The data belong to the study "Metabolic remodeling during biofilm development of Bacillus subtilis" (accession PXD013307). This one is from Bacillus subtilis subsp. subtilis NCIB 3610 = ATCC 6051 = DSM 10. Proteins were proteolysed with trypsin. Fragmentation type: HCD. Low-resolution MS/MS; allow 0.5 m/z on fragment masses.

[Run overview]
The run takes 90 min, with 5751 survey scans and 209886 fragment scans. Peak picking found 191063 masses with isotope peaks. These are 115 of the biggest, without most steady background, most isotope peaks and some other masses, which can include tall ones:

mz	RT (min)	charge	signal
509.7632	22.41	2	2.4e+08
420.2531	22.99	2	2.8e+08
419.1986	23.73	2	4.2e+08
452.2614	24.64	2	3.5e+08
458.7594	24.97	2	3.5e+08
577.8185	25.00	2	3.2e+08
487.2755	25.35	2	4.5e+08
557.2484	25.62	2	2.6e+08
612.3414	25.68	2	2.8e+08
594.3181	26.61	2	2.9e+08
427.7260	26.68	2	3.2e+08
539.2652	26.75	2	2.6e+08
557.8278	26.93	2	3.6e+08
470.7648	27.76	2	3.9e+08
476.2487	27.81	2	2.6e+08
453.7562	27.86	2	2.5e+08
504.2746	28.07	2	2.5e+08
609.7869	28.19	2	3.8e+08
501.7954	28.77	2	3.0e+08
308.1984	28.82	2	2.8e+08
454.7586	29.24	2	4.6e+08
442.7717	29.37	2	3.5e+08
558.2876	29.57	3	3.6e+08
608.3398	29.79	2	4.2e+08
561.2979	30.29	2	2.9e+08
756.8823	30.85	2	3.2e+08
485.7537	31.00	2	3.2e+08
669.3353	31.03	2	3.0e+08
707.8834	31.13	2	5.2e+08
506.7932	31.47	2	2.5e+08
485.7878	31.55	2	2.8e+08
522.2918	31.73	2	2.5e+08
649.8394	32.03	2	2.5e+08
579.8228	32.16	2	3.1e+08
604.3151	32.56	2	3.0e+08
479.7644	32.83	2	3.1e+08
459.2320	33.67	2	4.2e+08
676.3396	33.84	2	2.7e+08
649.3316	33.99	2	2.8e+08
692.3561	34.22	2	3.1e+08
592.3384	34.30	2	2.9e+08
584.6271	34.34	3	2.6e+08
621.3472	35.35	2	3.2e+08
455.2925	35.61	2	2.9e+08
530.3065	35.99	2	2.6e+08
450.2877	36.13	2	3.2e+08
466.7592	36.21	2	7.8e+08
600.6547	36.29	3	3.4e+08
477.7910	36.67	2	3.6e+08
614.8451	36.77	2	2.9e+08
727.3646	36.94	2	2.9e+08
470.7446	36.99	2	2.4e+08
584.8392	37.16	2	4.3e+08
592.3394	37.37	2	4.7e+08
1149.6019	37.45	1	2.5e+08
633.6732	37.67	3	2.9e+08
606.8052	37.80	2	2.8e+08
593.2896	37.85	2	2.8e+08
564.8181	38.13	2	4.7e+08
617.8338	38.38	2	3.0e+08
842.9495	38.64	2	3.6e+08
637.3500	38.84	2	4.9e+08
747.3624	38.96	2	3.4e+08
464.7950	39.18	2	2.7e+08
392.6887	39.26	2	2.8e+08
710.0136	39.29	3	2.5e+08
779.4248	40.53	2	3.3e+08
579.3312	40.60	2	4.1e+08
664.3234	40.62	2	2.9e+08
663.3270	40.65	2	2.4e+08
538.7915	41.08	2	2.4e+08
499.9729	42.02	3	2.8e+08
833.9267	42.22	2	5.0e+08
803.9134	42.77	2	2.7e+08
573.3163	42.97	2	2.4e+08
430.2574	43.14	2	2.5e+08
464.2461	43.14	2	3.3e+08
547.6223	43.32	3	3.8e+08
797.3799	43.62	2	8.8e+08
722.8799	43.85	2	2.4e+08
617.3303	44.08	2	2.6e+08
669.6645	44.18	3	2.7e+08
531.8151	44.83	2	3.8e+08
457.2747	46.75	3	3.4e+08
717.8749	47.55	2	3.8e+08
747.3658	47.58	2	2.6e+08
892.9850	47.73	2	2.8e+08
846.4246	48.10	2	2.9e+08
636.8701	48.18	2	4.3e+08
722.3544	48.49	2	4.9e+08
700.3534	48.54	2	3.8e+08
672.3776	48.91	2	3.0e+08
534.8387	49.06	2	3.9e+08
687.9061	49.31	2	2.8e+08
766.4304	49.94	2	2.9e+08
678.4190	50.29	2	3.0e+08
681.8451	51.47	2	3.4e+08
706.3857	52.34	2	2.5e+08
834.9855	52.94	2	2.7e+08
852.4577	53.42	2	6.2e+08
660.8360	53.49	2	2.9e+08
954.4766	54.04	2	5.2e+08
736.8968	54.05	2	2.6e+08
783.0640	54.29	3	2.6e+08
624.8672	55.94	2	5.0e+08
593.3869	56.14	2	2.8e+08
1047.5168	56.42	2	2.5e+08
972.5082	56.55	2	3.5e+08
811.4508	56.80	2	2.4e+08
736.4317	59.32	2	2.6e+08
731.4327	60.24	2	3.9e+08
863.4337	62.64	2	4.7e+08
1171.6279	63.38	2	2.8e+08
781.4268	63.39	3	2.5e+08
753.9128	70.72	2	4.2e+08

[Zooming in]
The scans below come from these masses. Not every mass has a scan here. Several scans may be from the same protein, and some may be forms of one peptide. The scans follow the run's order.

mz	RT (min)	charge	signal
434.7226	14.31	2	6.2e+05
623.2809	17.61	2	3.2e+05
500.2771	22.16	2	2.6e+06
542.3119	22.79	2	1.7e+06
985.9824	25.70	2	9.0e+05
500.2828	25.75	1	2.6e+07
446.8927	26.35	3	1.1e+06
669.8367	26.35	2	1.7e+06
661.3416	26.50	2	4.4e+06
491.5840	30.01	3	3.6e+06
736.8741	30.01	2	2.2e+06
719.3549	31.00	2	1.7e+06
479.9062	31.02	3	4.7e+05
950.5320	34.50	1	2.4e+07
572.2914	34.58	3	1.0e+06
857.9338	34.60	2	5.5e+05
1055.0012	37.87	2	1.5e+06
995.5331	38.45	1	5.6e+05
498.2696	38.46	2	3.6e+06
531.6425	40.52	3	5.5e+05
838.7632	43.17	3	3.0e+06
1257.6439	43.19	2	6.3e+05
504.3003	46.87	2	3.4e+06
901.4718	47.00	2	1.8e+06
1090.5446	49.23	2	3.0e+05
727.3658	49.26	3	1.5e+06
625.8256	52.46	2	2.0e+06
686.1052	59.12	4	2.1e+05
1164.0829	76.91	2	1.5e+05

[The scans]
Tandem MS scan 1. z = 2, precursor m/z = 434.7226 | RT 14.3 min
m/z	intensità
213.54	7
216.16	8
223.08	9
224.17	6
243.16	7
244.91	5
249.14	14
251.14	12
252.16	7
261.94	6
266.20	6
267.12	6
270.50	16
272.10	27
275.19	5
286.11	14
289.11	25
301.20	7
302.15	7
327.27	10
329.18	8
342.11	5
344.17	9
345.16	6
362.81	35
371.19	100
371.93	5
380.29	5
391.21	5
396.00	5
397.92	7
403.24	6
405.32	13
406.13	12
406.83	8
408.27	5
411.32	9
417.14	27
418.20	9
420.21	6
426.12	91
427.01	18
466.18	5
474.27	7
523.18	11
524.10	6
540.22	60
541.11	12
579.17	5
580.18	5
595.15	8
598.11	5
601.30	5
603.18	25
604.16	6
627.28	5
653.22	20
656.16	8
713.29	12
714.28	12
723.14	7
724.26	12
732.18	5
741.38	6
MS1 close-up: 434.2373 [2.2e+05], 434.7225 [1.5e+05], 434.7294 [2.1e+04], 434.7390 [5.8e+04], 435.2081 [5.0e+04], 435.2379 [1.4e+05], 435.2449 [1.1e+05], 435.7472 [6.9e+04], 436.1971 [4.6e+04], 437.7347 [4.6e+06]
Fragment ions:
y3 +GGR	289.11
y4 +H	426.12
y5 +N	540.22
y5^2+	270.50
y6 +I	653.22
y6^2+	327.27
y7 +A	724.26
y7^2+	362.81
b3 +GSA	216.16
b4 +I	329.18
y3-17	272.10
y5-17	523.18
y4 isotope	427.01
y5 isotope	541.11
First choice: GSAINHGGR [very strong]

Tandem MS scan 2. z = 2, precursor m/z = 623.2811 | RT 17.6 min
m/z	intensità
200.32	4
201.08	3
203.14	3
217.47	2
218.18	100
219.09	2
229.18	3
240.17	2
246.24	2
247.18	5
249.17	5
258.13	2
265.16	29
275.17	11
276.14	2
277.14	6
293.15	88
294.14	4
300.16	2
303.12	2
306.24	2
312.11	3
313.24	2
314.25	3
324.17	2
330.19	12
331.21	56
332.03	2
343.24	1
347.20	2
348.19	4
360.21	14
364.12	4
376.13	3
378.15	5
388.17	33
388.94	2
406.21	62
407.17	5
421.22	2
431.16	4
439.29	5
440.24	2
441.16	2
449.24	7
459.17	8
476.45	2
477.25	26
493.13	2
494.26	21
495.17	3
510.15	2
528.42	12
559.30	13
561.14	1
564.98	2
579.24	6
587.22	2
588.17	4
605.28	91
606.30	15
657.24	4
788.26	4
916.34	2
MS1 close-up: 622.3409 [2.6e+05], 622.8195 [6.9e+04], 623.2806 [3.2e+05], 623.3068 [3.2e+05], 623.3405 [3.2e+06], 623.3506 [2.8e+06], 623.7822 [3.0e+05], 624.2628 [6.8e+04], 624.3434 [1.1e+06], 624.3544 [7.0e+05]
Fragment ions:
y3 +QQR	431.16
y4 +P	528.42
y5 +E	657.24
y7^2+ +QM	459.17
b3 +EAE	330.19
b3-18	312.11
First choice: EAEQMEPQQR [strong]

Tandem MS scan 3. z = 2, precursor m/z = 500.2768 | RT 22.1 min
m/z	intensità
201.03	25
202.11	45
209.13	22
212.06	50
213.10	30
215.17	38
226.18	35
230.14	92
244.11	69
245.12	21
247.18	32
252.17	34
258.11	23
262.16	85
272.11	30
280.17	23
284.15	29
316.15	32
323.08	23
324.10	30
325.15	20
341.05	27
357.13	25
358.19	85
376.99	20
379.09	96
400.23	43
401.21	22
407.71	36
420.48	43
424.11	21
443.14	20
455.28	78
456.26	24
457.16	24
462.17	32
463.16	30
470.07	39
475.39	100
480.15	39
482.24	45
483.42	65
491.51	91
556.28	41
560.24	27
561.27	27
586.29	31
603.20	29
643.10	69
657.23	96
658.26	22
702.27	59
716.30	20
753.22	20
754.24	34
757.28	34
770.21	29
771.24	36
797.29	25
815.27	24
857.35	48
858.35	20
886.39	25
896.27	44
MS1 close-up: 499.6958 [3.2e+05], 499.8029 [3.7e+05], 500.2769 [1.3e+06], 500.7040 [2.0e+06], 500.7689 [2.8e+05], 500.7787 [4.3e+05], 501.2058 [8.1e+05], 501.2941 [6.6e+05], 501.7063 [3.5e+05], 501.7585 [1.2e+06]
Fragment ions:
y2 +PK	244.11
y3 +N	358.19
y4 +P	455.28
y5 +T	556.28
y6 +T	657.23
y8 +SL	857.35
b3 +AAS	230.14
y2-18	226.18
b3-18	212.06
a3	202.11
precursor-18^2+	491.51
y4 isotope	456.26
y6 isotope	658.26
y8 isotope	858.35
First choice: AASLTTPNPK [very strong]

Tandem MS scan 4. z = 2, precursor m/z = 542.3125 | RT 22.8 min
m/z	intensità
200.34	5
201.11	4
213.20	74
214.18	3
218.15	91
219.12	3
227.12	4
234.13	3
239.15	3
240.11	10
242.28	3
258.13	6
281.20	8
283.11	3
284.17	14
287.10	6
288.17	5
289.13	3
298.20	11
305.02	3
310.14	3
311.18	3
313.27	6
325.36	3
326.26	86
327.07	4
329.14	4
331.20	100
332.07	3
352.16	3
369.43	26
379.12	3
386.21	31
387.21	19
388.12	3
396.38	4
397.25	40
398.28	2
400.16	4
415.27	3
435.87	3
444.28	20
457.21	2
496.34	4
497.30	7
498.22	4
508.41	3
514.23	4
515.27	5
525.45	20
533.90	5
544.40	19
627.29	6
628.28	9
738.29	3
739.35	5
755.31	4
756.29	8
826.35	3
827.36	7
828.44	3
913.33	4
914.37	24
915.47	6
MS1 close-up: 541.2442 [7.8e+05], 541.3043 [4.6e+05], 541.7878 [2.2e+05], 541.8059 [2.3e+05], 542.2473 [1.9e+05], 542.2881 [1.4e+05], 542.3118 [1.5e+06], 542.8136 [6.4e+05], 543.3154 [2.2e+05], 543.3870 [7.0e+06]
Fragment ions:
y2 +AK	218.15
y4 +PA	386.21
y5 +Q	514.23
y6 +L	627.29
b3 +AVS	258.13
b4 +A	329.14
y5-17	497.30
b3-18	240.11
b4-18	311.18
First choice: AVSAQLQPAAK [very strong]

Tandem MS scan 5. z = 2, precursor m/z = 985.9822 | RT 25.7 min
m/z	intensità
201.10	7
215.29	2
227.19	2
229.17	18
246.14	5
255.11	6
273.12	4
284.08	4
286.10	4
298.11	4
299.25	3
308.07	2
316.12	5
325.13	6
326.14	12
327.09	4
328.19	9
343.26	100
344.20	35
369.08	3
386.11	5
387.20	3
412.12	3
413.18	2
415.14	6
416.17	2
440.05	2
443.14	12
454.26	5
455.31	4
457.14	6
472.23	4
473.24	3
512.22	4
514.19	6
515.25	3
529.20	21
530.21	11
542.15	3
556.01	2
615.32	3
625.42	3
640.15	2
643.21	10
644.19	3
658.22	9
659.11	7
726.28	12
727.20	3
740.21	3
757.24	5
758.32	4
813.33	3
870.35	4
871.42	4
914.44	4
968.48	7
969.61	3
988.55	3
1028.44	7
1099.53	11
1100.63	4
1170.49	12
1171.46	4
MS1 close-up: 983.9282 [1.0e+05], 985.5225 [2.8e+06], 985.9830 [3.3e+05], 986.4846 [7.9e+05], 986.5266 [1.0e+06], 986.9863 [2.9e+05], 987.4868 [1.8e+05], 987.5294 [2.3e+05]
Fragment ions:
y3 +PNR	386.11
y4 +G	443.14
y5 +V	542.15
y7 +PS	726.28
y8 +S	813.33
y9 +T	914.44
y10 +N	1028.44
y11 +A	1099.53
y12 +A	1170.49
b3 +ANS	273.12
b5 +AI	457.14
b7 +EG	643.21
y3-17	369.08
b3-18	255.11
b4-18	326.14
b5-17	440.05
a4	316.12
a7	615.32
b7 isotope	644.19
y7 isotope	727.20
y11 isotope	1100.63
y12 isotope	1171.46
First choice: ANSAIEGSAAANTSPSVGPNR [very strong]

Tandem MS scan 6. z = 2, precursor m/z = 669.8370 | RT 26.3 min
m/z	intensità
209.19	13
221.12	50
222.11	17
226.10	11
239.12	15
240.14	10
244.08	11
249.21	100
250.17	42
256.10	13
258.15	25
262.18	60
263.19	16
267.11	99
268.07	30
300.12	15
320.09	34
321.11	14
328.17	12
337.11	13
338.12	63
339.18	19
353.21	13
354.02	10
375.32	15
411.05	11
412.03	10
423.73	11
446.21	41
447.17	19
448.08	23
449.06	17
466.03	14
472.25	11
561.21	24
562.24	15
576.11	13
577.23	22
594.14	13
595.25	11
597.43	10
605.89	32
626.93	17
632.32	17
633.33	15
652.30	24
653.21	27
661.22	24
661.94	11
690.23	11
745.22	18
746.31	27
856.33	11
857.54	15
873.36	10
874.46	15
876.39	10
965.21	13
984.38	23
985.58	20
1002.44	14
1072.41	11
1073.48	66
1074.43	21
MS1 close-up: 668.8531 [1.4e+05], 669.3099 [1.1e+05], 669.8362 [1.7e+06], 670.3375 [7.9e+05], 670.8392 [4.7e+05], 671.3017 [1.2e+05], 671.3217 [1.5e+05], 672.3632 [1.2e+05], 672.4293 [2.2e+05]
Fragment ions:
y2 +DK	262.18
y3 +L	375.32
y4 +A	446.21
y5 +D	561.21
y6 +A	632.32
y8 +QL	873.36
y10 +AQ	1072.41
b2 +EH	267.11
b3 +A	338.12
b4 +Q	466.03
b5 +Q	594.14
y2-18	244.08
b3-18	320.09
b4-18	448.08
b5-17	577.23
b8-17	876.39
a2	239.12
First choice: EHAQQLADALDK [very strong]

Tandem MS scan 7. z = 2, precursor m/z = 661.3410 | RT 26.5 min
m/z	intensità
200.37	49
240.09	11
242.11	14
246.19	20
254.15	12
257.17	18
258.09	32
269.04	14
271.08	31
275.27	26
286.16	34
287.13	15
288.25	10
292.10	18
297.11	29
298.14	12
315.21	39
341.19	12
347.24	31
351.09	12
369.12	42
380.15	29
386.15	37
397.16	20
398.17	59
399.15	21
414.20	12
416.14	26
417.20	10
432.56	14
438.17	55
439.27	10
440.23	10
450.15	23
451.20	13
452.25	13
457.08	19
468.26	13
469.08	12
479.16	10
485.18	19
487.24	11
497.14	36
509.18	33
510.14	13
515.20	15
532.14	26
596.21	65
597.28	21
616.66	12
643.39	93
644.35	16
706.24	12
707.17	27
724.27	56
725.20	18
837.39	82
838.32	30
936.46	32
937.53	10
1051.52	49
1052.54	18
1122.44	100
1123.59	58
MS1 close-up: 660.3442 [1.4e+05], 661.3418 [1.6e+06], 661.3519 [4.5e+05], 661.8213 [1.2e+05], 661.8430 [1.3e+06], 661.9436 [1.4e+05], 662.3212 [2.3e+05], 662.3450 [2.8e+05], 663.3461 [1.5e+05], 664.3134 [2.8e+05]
Fragment ions:
y3 +YQK	438.17
y4 +A	509.18
y5 +S	596.21
y6 +Q	724.27
y7 +I	837.39
y8 +V	936.46
y9 +D	1051.52
y10 +A	1122.44
b3 +AQA	271.08
b4 +D	386.15
b5 +V	485.18
y2-18	257.17
y2-17	258.09
b3-17	254.15
b4-17	369.12
a5	457.08
y3 isotope	439.27
y4 isotope	510.14
y5 isotope	597.28
y6 isotope	725.20
y7 isotope	838.32
y8 isotope	937.53
y9 isotope	1052.54
y10 isotope	1123.59
First choice: AQADVIQSAYQK [very strong]

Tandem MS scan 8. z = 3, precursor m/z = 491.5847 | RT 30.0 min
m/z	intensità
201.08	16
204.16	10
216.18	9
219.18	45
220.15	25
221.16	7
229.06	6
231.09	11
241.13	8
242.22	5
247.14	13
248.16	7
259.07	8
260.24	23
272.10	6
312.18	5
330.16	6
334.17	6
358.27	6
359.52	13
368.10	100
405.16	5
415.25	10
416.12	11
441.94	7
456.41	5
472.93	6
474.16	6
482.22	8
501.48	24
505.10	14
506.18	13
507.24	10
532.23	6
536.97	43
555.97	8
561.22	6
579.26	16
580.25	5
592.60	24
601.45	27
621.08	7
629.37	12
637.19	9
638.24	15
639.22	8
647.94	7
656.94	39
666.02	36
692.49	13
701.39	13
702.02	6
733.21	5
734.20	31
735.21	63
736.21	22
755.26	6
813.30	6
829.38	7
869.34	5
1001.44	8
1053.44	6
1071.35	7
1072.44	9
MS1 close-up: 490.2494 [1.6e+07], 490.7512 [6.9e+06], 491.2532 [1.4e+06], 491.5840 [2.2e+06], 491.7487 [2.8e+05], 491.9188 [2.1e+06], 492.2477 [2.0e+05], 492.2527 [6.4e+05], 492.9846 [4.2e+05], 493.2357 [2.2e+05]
Fragment ions:
y2 +IK	260.24
y3 +V	359.52
y4 +G	416.12
y5 +Y	579.26
y6 +I	692.49
y7 +H	829.38
y7^2+	415.25
y8^2+ +D	472.93
y9 +G	1001.44
y9^2+	501.48
y10 +A	1072.44
y10^2+	536.97
y11^2+ +E	601.45
y12^2+ +E	666.02
y13^2+ +A	701.39
b3 +AAE	272.10
y12-18^2+	656.94
y5 isotope	580.25
First choice: AAEEAGDHIYGVIK [very strong]

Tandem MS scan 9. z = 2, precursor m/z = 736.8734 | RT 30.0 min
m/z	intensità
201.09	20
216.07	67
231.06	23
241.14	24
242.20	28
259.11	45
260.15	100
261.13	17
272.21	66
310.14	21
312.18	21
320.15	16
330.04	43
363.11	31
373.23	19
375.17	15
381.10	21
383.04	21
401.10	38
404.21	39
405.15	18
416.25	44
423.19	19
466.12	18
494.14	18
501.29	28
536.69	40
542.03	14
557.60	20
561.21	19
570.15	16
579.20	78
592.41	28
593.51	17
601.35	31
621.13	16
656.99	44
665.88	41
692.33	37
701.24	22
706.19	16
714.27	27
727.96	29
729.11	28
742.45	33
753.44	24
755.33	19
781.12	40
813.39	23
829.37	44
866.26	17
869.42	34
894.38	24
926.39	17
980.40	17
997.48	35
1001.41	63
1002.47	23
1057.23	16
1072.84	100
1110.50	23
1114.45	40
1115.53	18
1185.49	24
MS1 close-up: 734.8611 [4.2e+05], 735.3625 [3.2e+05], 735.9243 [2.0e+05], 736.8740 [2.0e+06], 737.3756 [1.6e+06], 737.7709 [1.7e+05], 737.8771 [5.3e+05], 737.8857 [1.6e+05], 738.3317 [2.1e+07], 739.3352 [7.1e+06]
Same neutral mass as scan 8, at another charge and at about the same time. The peaks in common include scan 8's y5, y6, y7, y9, y10^2+, y11^2+, y12^2+ and y13^2+.
Fragment ions:
y2 +IK	260.15
y4 +GV	416.25
y5 +Y	579.20
y6 +I	692.33
y7 +H	829.37
y9 +GD	1001.41
y10^2+ +A	536.69
y11^2+ +E	601.35
y12^2+ +E	665.88
y13^2+ +A	701.24
b3 +AAE	272.21
b4 +E	401.10
b8	781.12
b9 +I	894.38
b10 +Y	1057.23
b11 +G	1114.45
y2-18	242.20
y5-18	561.21
y8-18	926.39
b4-18	383.04
a4	373.23
y9^2+ or a6	501.29
precursor-18^2+	727.96
y9 isotope	1002.47
b11 isotope	1115.53
First choice: AAEEAGDHIYGVIK [very strong]

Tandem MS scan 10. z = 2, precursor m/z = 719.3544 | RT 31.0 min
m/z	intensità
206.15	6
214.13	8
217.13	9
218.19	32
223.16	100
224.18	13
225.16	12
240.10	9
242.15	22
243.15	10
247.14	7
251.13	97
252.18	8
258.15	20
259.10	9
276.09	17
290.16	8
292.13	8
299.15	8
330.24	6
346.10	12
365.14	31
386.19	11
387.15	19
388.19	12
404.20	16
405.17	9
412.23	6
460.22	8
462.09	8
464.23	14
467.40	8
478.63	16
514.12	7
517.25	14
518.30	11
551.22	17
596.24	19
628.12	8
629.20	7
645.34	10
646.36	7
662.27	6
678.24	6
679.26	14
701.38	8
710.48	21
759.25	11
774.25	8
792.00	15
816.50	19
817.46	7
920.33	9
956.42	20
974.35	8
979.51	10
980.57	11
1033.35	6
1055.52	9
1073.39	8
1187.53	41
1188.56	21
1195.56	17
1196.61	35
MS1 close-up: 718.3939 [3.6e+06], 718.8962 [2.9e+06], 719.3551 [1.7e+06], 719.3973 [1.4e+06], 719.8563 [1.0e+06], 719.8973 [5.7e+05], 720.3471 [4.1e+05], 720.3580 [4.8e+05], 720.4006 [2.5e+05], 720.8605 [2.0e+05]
Fragment ions:
y2 +AK	218.19
y3 +F	365.14
y4 +V	464.23
y5 +S	551.22
y6 +Q	679.26
y10	1187.53
b2 +HL	251.13
b5 +SEE	596.24
b6 +Y	759.25
b8 +QS	974.35
b9 +V	1073.39
y6-17	662.27
b8-18	956.42
b9-18	1055.52
a2	223.16
precursor-18^2+	710.48
y10 isotope	1188.56
First choice: HLSEEYQSVFAK [very strong]

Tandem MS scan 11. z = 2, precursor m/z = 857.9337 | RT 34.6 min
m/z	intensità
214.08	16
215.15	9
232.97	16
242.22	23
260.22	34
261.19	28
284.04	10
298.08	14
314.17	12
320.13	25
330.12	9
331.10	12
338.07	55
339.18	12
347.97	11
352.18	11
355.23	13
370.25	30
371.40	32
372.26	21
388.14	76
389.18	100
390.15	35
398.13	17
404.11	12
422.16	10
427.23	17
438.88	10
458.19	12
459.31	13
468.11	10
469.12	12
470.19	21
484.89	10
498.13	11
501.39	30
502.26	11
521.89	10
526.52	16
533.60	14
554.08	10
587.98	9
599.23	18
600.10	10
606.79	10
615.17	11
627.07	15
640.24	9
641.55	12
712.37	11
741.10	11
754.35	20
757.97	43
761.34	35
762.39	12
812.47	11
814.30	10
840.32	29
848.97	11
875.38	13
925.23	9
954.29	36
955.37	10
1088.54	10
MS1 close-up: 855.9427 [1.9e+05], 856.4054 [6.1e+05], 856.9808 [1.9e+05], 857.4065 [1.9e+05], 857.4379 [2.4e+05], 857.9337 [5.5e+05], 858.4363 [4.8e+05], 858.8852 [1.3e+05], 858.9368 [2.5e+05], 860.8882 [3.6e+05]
Fragment ions:
y2 +LK	260.22
y3 +Q	388.14
y4 +I	501.39
y6 +PY	761.34
y7 +N	875.38
y9 +NV	1088.54
y12^2+ +HC[+57.0215]E	757.97
y13^2+ +L	814.30
b3 +SLH	338.07
b4 +C[+57.0215]	498.13
b5 +E	627.07
b6 +N	741.10
b7 +V	840.32
b8 +N	954.29
b3-18	320.13
a4	470.19
precursor-18^2+	848.97
y4 isotope	502.26
y6 isotope	762.39
b8 isotope	955.37
First choice: SLHC[+57.0215]ENVNPYIQLK [very strong]

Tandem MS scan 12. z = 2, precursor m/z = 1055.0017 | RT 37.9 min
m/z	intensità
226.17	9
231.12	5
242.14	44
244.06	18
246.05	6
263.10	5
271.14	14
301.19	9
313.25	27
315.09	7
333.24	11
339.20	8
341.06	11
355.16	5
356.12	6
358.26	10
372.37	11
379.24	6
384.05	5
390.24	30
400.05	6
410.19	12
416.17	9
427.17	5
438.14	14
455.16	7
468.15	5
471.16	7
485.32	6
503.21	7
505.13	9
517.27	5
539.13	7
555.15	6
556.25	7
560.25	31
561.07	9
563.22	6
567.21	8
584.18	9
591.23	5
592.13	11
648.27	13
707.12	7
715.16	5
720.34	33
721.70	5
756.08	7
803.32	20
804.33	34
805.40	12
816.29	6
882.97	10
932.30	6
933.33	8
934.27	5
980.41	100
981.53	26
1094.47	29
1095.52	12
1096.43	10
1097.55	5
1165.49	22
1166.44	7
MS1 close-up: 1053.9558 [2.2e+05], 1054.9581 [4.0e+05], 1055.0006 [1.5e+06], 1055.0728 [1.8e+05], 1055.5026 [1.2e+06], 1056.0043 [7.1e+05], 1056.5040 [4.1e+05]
Fragment ions:
y2 +VK	246.05
y3 +S	333.24
y4 +G	390.24
y5 +L	503.21
y6 +G	560.25
y7 +C[+57.0215]	720.34
y9 +PY	980.41
y10 +N	1094.47
y11 +A	1165.49
b3 +ALG	242.14
b4 +V	341.06
b5 +N	455.16
b6 +E	584.18
y3-18	315.09
y5-18	485.32
b5-17	438.14
b6-17	567.21
a4	313.25
a5	427.17
a6	556.25
y6 isotope	561.07
y9 isotope	981.53
y10 isotope	1095.52
y11 isotope	1166.44
First choice: ALGVNEGDTSANPYC[+57.0215]GLGSVK [very strong]

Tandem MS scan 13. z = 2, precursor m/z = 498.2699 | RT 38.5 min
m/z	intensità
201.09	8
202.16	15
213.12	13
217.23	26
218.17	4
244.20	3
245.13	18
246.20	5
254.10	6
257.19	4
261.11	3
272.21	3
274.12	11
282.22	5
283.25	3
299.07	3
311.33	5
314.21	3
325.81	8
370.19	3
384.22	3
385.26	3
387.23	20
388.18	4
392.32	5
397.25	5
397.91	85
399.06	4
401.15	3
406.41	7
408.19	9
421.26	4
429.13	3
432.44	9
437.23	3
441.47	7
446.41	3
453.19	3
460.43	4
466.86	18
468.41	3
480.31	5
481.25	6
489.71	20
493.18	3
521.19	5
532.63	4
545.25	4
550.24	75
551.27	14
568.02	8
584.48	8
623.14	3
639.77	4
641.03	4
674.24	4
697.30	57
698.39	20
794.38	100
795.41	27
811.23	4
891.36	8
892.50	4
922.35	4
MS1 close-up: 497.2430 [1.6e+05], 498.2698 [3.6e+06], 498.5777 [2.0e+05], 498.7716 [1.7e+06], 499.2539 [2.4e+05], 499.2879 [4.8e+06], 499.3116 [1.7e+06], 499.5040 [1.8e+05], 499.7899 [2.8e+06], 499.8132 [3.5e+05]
Fragment ions:
y2 +VR	274.12
y3 +I	387.23
y4 +Y	550.24
y5 +F	697.30
y6 +P	794.38
y6^2+	397.91
b2 +NS	202.16
b3 +P	299.07
y2-17	257.19
y3-17	370.19
b4-17	429.13
y3 isotope	388.18
y4 isotope	551.27
y5 isotope	698.39
y6 isotope	795.41
First choice: NSPFYIVR [very strong]

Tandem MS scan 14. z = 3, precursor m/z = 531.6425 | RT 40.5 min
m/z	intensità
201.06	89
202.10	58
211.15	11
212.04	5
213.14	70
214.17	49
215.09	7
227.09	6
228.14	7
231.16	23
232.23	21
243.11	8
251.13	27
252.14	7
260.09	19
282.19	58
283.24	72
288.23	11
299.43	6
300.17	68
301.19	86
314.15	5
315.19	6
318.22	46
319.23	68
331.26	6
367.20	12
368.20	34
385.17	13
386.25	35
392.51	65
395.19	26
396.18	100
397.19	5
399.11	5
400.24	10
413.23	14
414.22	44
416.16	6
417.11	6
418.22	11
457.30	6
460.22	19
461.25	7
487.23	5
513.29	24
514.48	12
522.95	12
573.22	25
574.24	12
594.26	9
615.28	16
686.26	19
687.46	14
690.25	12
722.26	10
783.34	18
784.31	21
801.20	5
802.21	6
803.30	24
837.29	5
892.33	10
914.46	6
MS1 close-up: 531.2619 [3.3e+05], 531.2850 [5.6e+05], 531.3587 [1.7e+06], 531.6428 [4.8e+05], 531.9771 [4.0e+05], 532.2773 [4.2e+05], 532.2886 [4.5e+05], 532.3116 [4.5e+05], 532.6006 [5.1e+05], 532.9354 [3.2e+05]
Fragment ions:
y2 +IK	260.09
y4 +GV	416.16
y5 +A	487.23
y7 +GA	615.28
y8 +A	686.26
y15^3+	460.22
b4	386.25
y2-17	243.11
y4-17	399.11
b4-18	368.20
a3	301.19
First choice: TNIGHLSLAAGAAGVIK [strong]

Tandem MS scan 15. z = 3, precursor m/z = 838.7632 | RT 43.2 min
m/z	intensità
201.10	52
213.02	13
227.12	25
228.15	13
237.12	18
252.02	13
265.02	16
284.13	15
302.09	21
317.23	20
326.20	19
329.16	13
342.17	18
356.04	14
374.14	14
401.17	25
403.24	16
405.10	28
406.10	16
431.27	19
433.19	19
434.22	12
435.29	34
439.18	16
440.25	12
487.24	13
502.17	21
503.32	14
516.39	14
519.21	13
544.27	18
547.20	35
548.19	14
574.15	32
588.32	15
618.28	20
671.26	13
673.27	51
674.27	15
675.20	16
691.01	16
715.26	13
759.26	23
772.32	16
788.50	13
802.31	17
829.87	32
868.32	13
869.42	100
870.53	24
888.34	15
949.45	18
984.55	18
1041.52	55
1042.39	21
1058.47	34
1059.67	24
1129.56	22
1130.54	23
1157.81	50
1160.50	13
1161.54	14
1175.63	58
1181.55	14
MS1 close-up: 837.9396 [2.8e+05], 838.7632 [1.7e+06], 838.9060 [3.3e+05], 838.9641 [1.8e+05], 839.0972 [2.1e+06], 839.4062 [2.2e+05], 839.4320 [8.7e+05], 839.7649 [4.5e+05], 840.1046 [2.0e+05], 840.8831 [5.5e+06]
Fragment ions:
y3 +GLK	317.23
y4 +N	431.27
y5 +I	544.27
y6 +E	673.27
y8 +PV	869.42
y8^2+	435.29
y9 +D	984.55
y10 +G	1041.52
y22^2+	1157.81
b2 +TV	201.10
b3 +T	302.09
b11	1130.54
b3-18	284.13
b23-18^2+	1175.63
y6 isotope	674.27
y8 isotope	870.53
First choice: TVTYIEAHGTGTELGDPVEINGLK [very strong]

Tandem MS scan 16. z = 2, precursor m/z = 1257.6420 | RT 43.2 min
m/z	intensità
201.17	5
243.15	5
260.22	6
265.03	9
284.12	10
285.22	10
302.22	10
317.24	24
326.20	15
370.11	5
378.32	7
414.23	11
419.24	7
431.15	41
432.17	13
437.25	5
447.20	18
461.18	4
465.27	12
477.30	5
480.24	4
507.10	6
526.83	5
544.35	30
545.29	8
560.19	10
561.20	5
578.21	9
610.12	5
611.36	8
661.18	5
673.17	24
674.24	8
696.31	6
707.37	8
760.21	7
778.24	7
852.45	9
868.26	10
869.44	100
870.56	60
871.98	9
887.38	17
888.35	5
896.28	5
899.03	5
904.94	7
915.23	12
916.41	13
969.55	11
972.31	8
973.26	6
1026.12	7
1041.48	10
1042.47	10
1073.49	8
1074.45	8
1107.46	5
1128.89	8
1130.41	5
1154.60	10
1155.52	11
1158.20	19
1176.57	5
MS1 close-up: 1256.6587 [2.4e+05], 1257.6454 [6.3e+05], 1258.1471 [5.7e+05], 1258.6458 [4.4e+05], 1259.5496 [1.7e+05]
The same neutral mass as scan 15, at another charge and at about the same time. Shared peaks include scan 15's b3, b11, y3, y4, y5, y6, y8 and y10.
Fragment ions:
y2 +LK	260.22
y3 +G	317.24
y4 +N	431.15
y5 +I	544.35
y6 +E	673.17
y8 +PV	869.44
y10 +GD	1041.48
y11 +L	1154.60
b2 +TV	201.17
b3 +T	302.22
b4 +Y	465.27
b5 +I	578.21
b6 +E	707.37
b7 +A	778.24
b8 +H	915.23
b9 +G	972.31
b10 +T	1073.49
b11 +G	1130.41
b17^2+	871.98
y2-17	243.15
y4-17	414.23
y8-17	852.45
b3-18	284.12
b4-18	447.20
b5-18	560.19
b7-18	760.21
a4	437.25
a8	887.38
y4 isotope	432.17
y5 isotope	545.29
b5-18 isotope	561.20
y6 isotope	674.24
y8 isotope	870.56
First choice: TVTYIEAHGTGTELGDPVEINGLK [very strong]

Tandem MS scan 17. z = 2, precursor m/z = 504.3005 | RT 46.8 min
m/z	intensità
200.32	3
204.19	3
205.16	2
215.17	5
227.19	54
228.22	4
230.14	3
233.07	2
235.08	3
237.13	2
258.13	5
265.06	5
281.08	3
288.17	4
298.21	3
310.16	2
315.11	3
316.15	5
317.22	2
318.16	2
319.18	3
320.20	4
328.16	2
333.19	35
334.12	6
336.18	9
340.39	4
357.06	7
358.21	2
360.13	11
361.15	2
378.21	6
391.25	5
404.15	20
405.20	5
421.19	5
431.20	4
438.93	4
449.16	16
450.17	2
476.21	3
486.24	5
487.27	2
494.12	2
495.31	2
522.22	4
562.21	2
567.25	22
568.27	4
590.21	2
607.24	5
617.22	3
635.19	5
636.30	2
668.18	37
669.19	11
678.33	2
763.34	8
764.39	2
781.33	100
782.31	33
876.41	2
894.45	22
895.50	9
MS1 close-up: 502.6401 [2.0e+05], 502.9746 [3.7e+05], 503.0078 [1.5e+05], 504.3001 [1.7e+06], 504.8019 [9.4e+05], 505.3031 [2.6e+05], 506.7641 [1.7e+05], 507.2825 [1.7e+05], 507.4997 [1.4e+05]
Fragment ions:
y2 +WK	333.19
y3 +A	404.15
y4 +Y	567.25
y5 +T	668.18
y6 +L	781.33
y7 +L	894.45
b2 +LL	227.19
y2-18	315.11
y2-17	316.15
y6-18	763.34
y7-18	876.41
y3 isotope	405.20
y4 isotope	568.27
y5 isotope	669.19
y6 isotope	782.31
y7 isotope	895.50
First choice: LLLTYAWK [very strong]

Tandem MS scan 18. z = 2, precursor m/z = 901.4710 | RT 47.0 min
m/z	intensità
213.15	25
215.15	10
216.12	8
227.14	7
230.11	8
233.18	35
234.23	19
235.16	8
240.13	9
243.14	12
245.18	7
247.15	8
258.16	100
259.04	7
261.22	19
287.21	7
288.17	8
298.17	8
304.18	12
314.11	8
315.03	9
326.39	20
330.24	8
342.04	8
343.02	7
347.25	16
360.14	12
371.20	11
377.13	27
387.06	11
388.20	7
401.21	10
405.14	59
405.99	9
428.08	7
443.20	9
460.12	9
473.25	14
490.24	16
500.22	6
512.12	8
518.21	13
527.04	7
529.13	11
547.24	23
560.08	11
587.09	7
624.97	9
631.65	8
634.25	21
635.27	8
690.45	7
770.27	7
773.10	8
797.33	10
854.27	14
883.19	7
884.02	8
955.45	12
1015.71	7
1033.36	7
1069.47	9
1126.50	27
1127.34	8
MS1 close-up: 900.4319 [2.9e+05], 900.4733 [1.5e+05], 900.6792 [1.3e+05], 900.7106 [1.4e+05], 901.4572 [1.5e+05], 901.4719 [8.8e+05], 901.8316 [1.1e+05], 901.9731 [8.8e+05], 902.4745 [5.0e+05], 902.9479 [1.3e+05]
Fragment ions:
y3 +LSK	347.25
y4 +L	460.12
y5 +S	547.24
y6 +S	634.25
y7 +Y	797.33
y8 +G	854.27
y9 +T	955.45
y10 +N	1069.47
y11 +G	1126.50
y15^2+	773.10
b3 +TGV	258.16
b4 +F	405.14
b5 +I	518.21
y4-17	443.20
b3-18	240.13
b4-18	387.06
b5-18	500.22
a3	230.11
a4	377.13
a5	490.24
b4 isotope	405.99
y6 isotope	635.27
y11 isotope	1127.34
First choice: TGVFIGTGNTGYSSLLSK [very strong]

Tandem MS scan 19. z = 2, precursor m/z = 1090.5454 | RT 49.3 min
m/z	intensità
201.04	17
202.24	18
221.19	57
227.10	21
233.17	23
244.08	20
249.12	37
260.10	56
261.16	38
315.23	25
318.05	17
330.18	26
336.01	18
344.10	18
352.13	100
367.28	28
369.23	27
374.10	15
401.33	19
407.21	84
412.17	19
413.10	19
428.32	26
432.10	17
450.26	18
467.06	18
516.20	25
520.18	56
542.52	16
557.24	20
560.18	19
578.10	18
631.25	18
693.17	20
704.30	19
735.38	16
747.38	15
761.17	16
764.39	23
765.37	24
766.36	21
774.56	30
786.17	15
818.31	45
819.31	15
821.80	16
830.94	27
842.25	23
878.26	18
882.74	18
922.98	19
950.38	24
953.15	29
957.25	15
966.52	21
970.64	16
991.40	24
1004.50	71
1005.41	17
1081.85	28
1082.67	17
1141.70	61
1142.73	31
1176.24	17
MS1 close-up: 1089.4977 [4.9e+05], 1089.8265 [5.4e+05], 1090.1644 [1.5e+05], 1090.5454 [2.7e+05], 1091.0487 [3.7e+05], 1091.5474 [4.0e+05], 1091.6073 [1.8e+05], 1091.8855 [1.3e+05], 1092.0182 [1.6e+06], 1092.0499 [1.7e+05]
Fragment ions:
y2 +LK	260.10
y3 +F	407.21
y4 +L	520.18
y7 +AGI	761.17
y8 +G	818.31
y10 +GE	1004.50
y11 +H	1141.70
y18^2+	922.98
y19^2+ +S	966.52
b2 +TF	249.12
b3 +S	336.01
b4 +N	450.26
b5 +Q	578.10
b7 +AD	764.39
b11	1176.24
b3-18	318.05
b4-18	432.10
b5-18	560.18
b6-18	631.25
b9-18	950.38
a2	221.19
y8 isotope	819.31
y10 isotope	1005.41
y11 isotope	1142.73
First choice: TFSNQADGFAHGEGAGILFLK [very strong]

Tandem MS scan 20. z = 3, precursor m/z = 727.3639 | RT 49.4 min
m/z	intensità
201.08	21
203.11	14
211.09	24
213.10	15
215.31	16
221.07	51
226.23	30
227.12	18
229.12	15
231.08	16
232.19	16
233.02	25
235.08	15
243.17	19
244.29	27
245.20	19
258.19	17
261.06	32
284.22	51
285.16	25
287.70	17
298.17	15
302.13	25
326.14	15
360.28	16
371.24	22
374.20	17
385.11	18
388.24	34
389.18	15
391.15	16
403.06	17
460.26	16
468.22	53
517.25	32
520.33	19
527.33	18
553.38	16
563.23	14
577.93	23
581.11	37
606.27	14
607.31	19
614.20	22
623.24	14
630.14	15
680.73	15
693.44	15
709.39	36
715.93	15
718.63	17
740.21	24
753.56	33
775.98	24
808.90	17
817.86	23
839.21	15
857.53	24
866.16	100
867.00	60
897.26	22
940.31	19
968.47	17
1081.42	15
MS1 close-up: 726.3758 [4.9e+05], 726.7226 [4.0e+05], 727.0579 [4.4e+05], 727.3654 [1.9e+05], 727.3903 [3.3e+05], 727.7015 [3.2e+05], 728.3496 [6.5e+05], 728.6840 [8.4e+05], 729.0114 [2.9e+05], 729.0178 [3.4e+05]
Fragment ions:
y4	520.33
y4^2+	261.06
y12^2+	607.31
y13^2+ +F	680.73
y17^2+	866.16
b9	968.47
y2-17	243.17
b2-18	231.08
a2	221.07
First choice: TFSNQADGFAHGEGAGILFLK [moderate]

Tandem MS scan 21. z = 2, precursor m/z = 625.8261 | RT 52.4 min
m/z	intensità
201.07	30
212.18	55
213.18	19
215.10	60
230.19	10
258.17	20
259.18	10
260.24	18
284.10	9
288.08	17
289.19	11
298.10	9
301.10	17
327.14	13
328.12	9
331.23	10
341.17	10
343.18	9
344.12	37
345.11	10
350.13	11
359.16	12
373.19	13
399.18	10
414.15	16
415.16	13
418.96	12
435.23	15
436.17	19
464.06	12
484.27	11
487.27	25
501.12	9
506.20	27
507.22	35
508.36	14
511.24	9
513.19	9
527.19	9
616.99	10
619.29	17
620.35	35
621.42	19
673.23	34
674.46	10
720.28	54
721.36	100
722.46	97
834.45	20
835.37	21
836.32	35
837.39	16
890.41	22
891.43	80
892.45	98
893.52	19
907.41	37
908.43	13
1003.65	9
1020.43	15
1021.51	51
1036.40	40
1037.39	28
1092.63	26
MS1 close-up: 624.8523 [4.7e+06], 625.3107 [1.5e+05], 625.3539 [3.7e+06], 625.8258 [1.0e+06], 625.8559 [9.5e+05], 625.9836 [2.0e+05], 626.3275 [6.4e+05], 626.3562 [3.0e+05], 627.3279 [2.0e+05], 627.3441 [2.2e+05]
Fragment ions:
y2 +LK	260.24
y3 +I	373.19
y4 +N	487.27
y5 +W	673.23
y6 +Y	836.32
y7 +A	907.41
y8 +E	1036.40
b2 +DV	215.10
b3 +E	344.12
y7-17	890.41
precursor-18^2+	616.99
y6 isotope	837.39
y7 isotope	908.43
y8 isotope	1037.39
First choice: DVEAYWNILK [very strong]

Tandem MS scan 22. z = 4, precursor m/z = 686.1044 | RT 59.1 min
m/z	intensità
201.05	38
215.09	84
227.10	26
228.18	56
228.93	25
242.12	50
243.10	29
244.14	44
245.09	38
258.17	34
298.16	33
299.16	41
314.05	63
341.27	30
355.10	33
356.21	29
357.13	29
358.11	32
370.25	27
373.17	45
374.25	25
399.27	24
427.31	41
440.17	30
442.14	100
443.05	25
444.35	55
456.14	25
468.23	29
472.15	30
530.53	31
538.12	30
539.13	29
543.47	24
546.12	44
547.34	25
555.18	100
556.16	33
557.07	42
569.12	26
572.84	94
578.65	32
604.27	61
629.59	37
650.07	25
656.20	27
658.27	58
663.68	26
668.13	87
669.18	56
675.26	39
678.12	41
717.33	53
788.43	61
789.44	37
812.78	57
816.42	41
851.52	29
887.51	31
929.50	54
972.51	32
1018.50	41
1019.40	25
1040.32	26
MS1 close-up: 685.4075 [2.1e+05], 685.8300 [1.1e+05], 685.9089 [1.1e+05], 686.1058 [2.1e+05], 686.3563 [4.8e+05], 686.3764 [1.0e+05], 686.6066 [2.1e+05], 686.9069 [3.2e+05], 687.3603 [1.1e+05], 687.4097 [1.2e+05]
Fragment ions:
y5	546.12
y6 +E	675.26
y7 +I	788.43
y8 +V	887.51
y9 +M	1018.50
b3 +GIQ	299.16
b4 +A	370.25
b12^2+	656.20
b15^2+ +ANQ	812.78
y3-17	357.13
y7 isotope	789.44
y9 isotope	1019.40
First choice: GIQALYQALHSEANQVMVIEGDVQK [strong]

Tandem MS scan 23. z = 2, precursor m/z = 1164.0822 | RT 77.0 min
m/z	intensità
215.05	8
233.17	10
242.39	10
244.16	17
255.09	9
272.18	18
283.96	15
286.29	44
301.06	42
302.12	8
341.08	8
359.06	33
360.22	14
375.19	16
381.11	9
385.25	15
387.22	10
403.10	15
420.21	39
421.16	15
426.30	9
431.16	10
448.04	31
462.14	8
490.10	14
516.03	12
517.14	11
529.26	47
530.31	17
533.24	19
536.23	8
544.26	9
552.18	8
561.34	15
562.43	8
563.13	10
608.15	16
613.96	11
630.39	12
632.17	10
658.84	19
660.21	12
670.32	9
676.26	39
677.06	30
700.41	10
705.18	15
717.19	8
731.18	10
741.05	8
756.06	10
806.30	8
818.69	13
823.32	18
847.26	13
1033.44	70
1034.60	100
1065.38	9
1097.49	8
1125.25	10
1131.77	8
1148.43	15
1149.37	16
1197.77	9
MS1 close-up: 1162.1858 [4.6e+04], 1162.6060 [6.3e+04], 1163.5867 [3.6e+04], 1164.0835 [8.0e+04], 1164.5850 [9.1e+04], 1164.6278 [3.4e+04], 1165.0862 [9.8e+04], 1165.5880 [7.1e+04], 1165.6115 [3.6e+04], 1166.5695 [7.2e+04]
Fragment ions:
y2 +PR	272.18
y3 +S	359.06
y5 +GI	529.26
y7 +FF	823.32
y9 +PL	1033.44
y10 +D	1148.43
b2 +WG	244.16
b3 +G	301.06
b4 +F	448.04
b5 +I	561.34
y2-17	255.09
y3-18	341.08
y7-17	806.30
a5	533.24
a7	705.18
y6 or b6	676.26
y5 isotope	530.31
First choice: WGGFIDGVAEFDPLFFGISPR [weak]; or WGGFIDGIADFDPLFFGISPR [weak]

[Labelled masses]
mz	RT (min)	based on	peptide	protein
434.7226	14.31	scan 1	GSAINHGGR	pksN
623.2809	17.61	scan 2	EAEQMEPQQR	pksN
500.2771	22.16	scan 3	AASLTTPNPK	pksN
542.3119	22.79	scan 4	AVSAQLQPAAK	pksN
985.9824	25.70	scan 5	ANSAIEGSAAANTSPSVGPNR	pksN
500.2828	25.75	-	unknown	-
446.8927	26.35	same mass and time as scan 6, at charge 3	EHAQQLADALDK	pksN
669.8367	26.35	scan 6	EHAQQLADALDK	pksN
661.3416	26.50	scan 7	AQADVIQSAYQK	pksN
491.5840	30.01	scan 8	AAEEAGDHIYGVIK	pksN
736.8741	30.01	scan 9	AAEEAGDHIYGVIK	pksN
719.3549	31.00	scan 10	HLSEEYQSVFAK	pksN
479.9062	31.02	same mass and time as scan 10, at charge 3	HLSEEYQSVFAK	pksN
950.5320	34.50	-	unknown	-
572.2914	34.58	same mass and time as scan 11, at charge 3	SLHC[+57.0215]ENVNPYIQLK	pksN
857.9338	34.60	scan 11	SLHC[+57.0215]ENVNPYIQLK	pksN
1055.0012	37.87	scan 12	ALGVNEGDTSANPYC[+57.0215]GLGSVK	pksN
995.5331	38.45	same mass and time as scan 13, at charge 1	NSPFYIVR	pksN
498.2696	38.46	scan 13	NSPFYIVR	pksN
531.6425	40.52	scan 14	TNIGHLSLAAGAAGVIK	pksN
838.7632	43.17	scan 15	TVTYIEAHGTGTELGDPVEINGLK	pksN
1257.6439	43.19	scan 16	TVTYIEAHGTGTELGDPVEINGLK	pksN
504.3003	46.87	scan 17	LLLTYAWK	pksN
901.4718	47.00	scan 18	TGVFIGTGNTGYSSLLSK	pksN
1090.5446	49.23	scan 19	TFSNQADGFAHGEGAGILFLK	pksN
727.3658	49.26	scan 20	TFSNQADGFAHGEGAGILFLK (uncertain)	pksN, if the peptide is right
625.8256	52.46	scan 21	DVEAYWNILK	pksN
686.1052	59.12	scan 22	GIQALYQALHSEANQVMVIEGDVQK	pksN
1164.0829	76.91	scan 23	WGGFIDGVAEFDPLFFGISPR (only a guess)	pksJ, if the peptide is right

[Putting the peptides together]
- Scans 1, 2, 3, 4, 5, 6, 7, 8, 9, 10, 11, 12, 13, 14, 15, 16, 17, 18, 19, 21 and 22: 19 peptides of Polyketide synthase PksN (pksN, O31782). These scans cover residues 2391-2415, 2520-2531, 2537-2547, 2593-2602, 2657-2674, 2691-2729, 2800-2820, 2824-2868, 2875-2898, 2903-2940, 2953-2974 and 3045-3056 of its 5488 residues. Scan 20 may belong here too.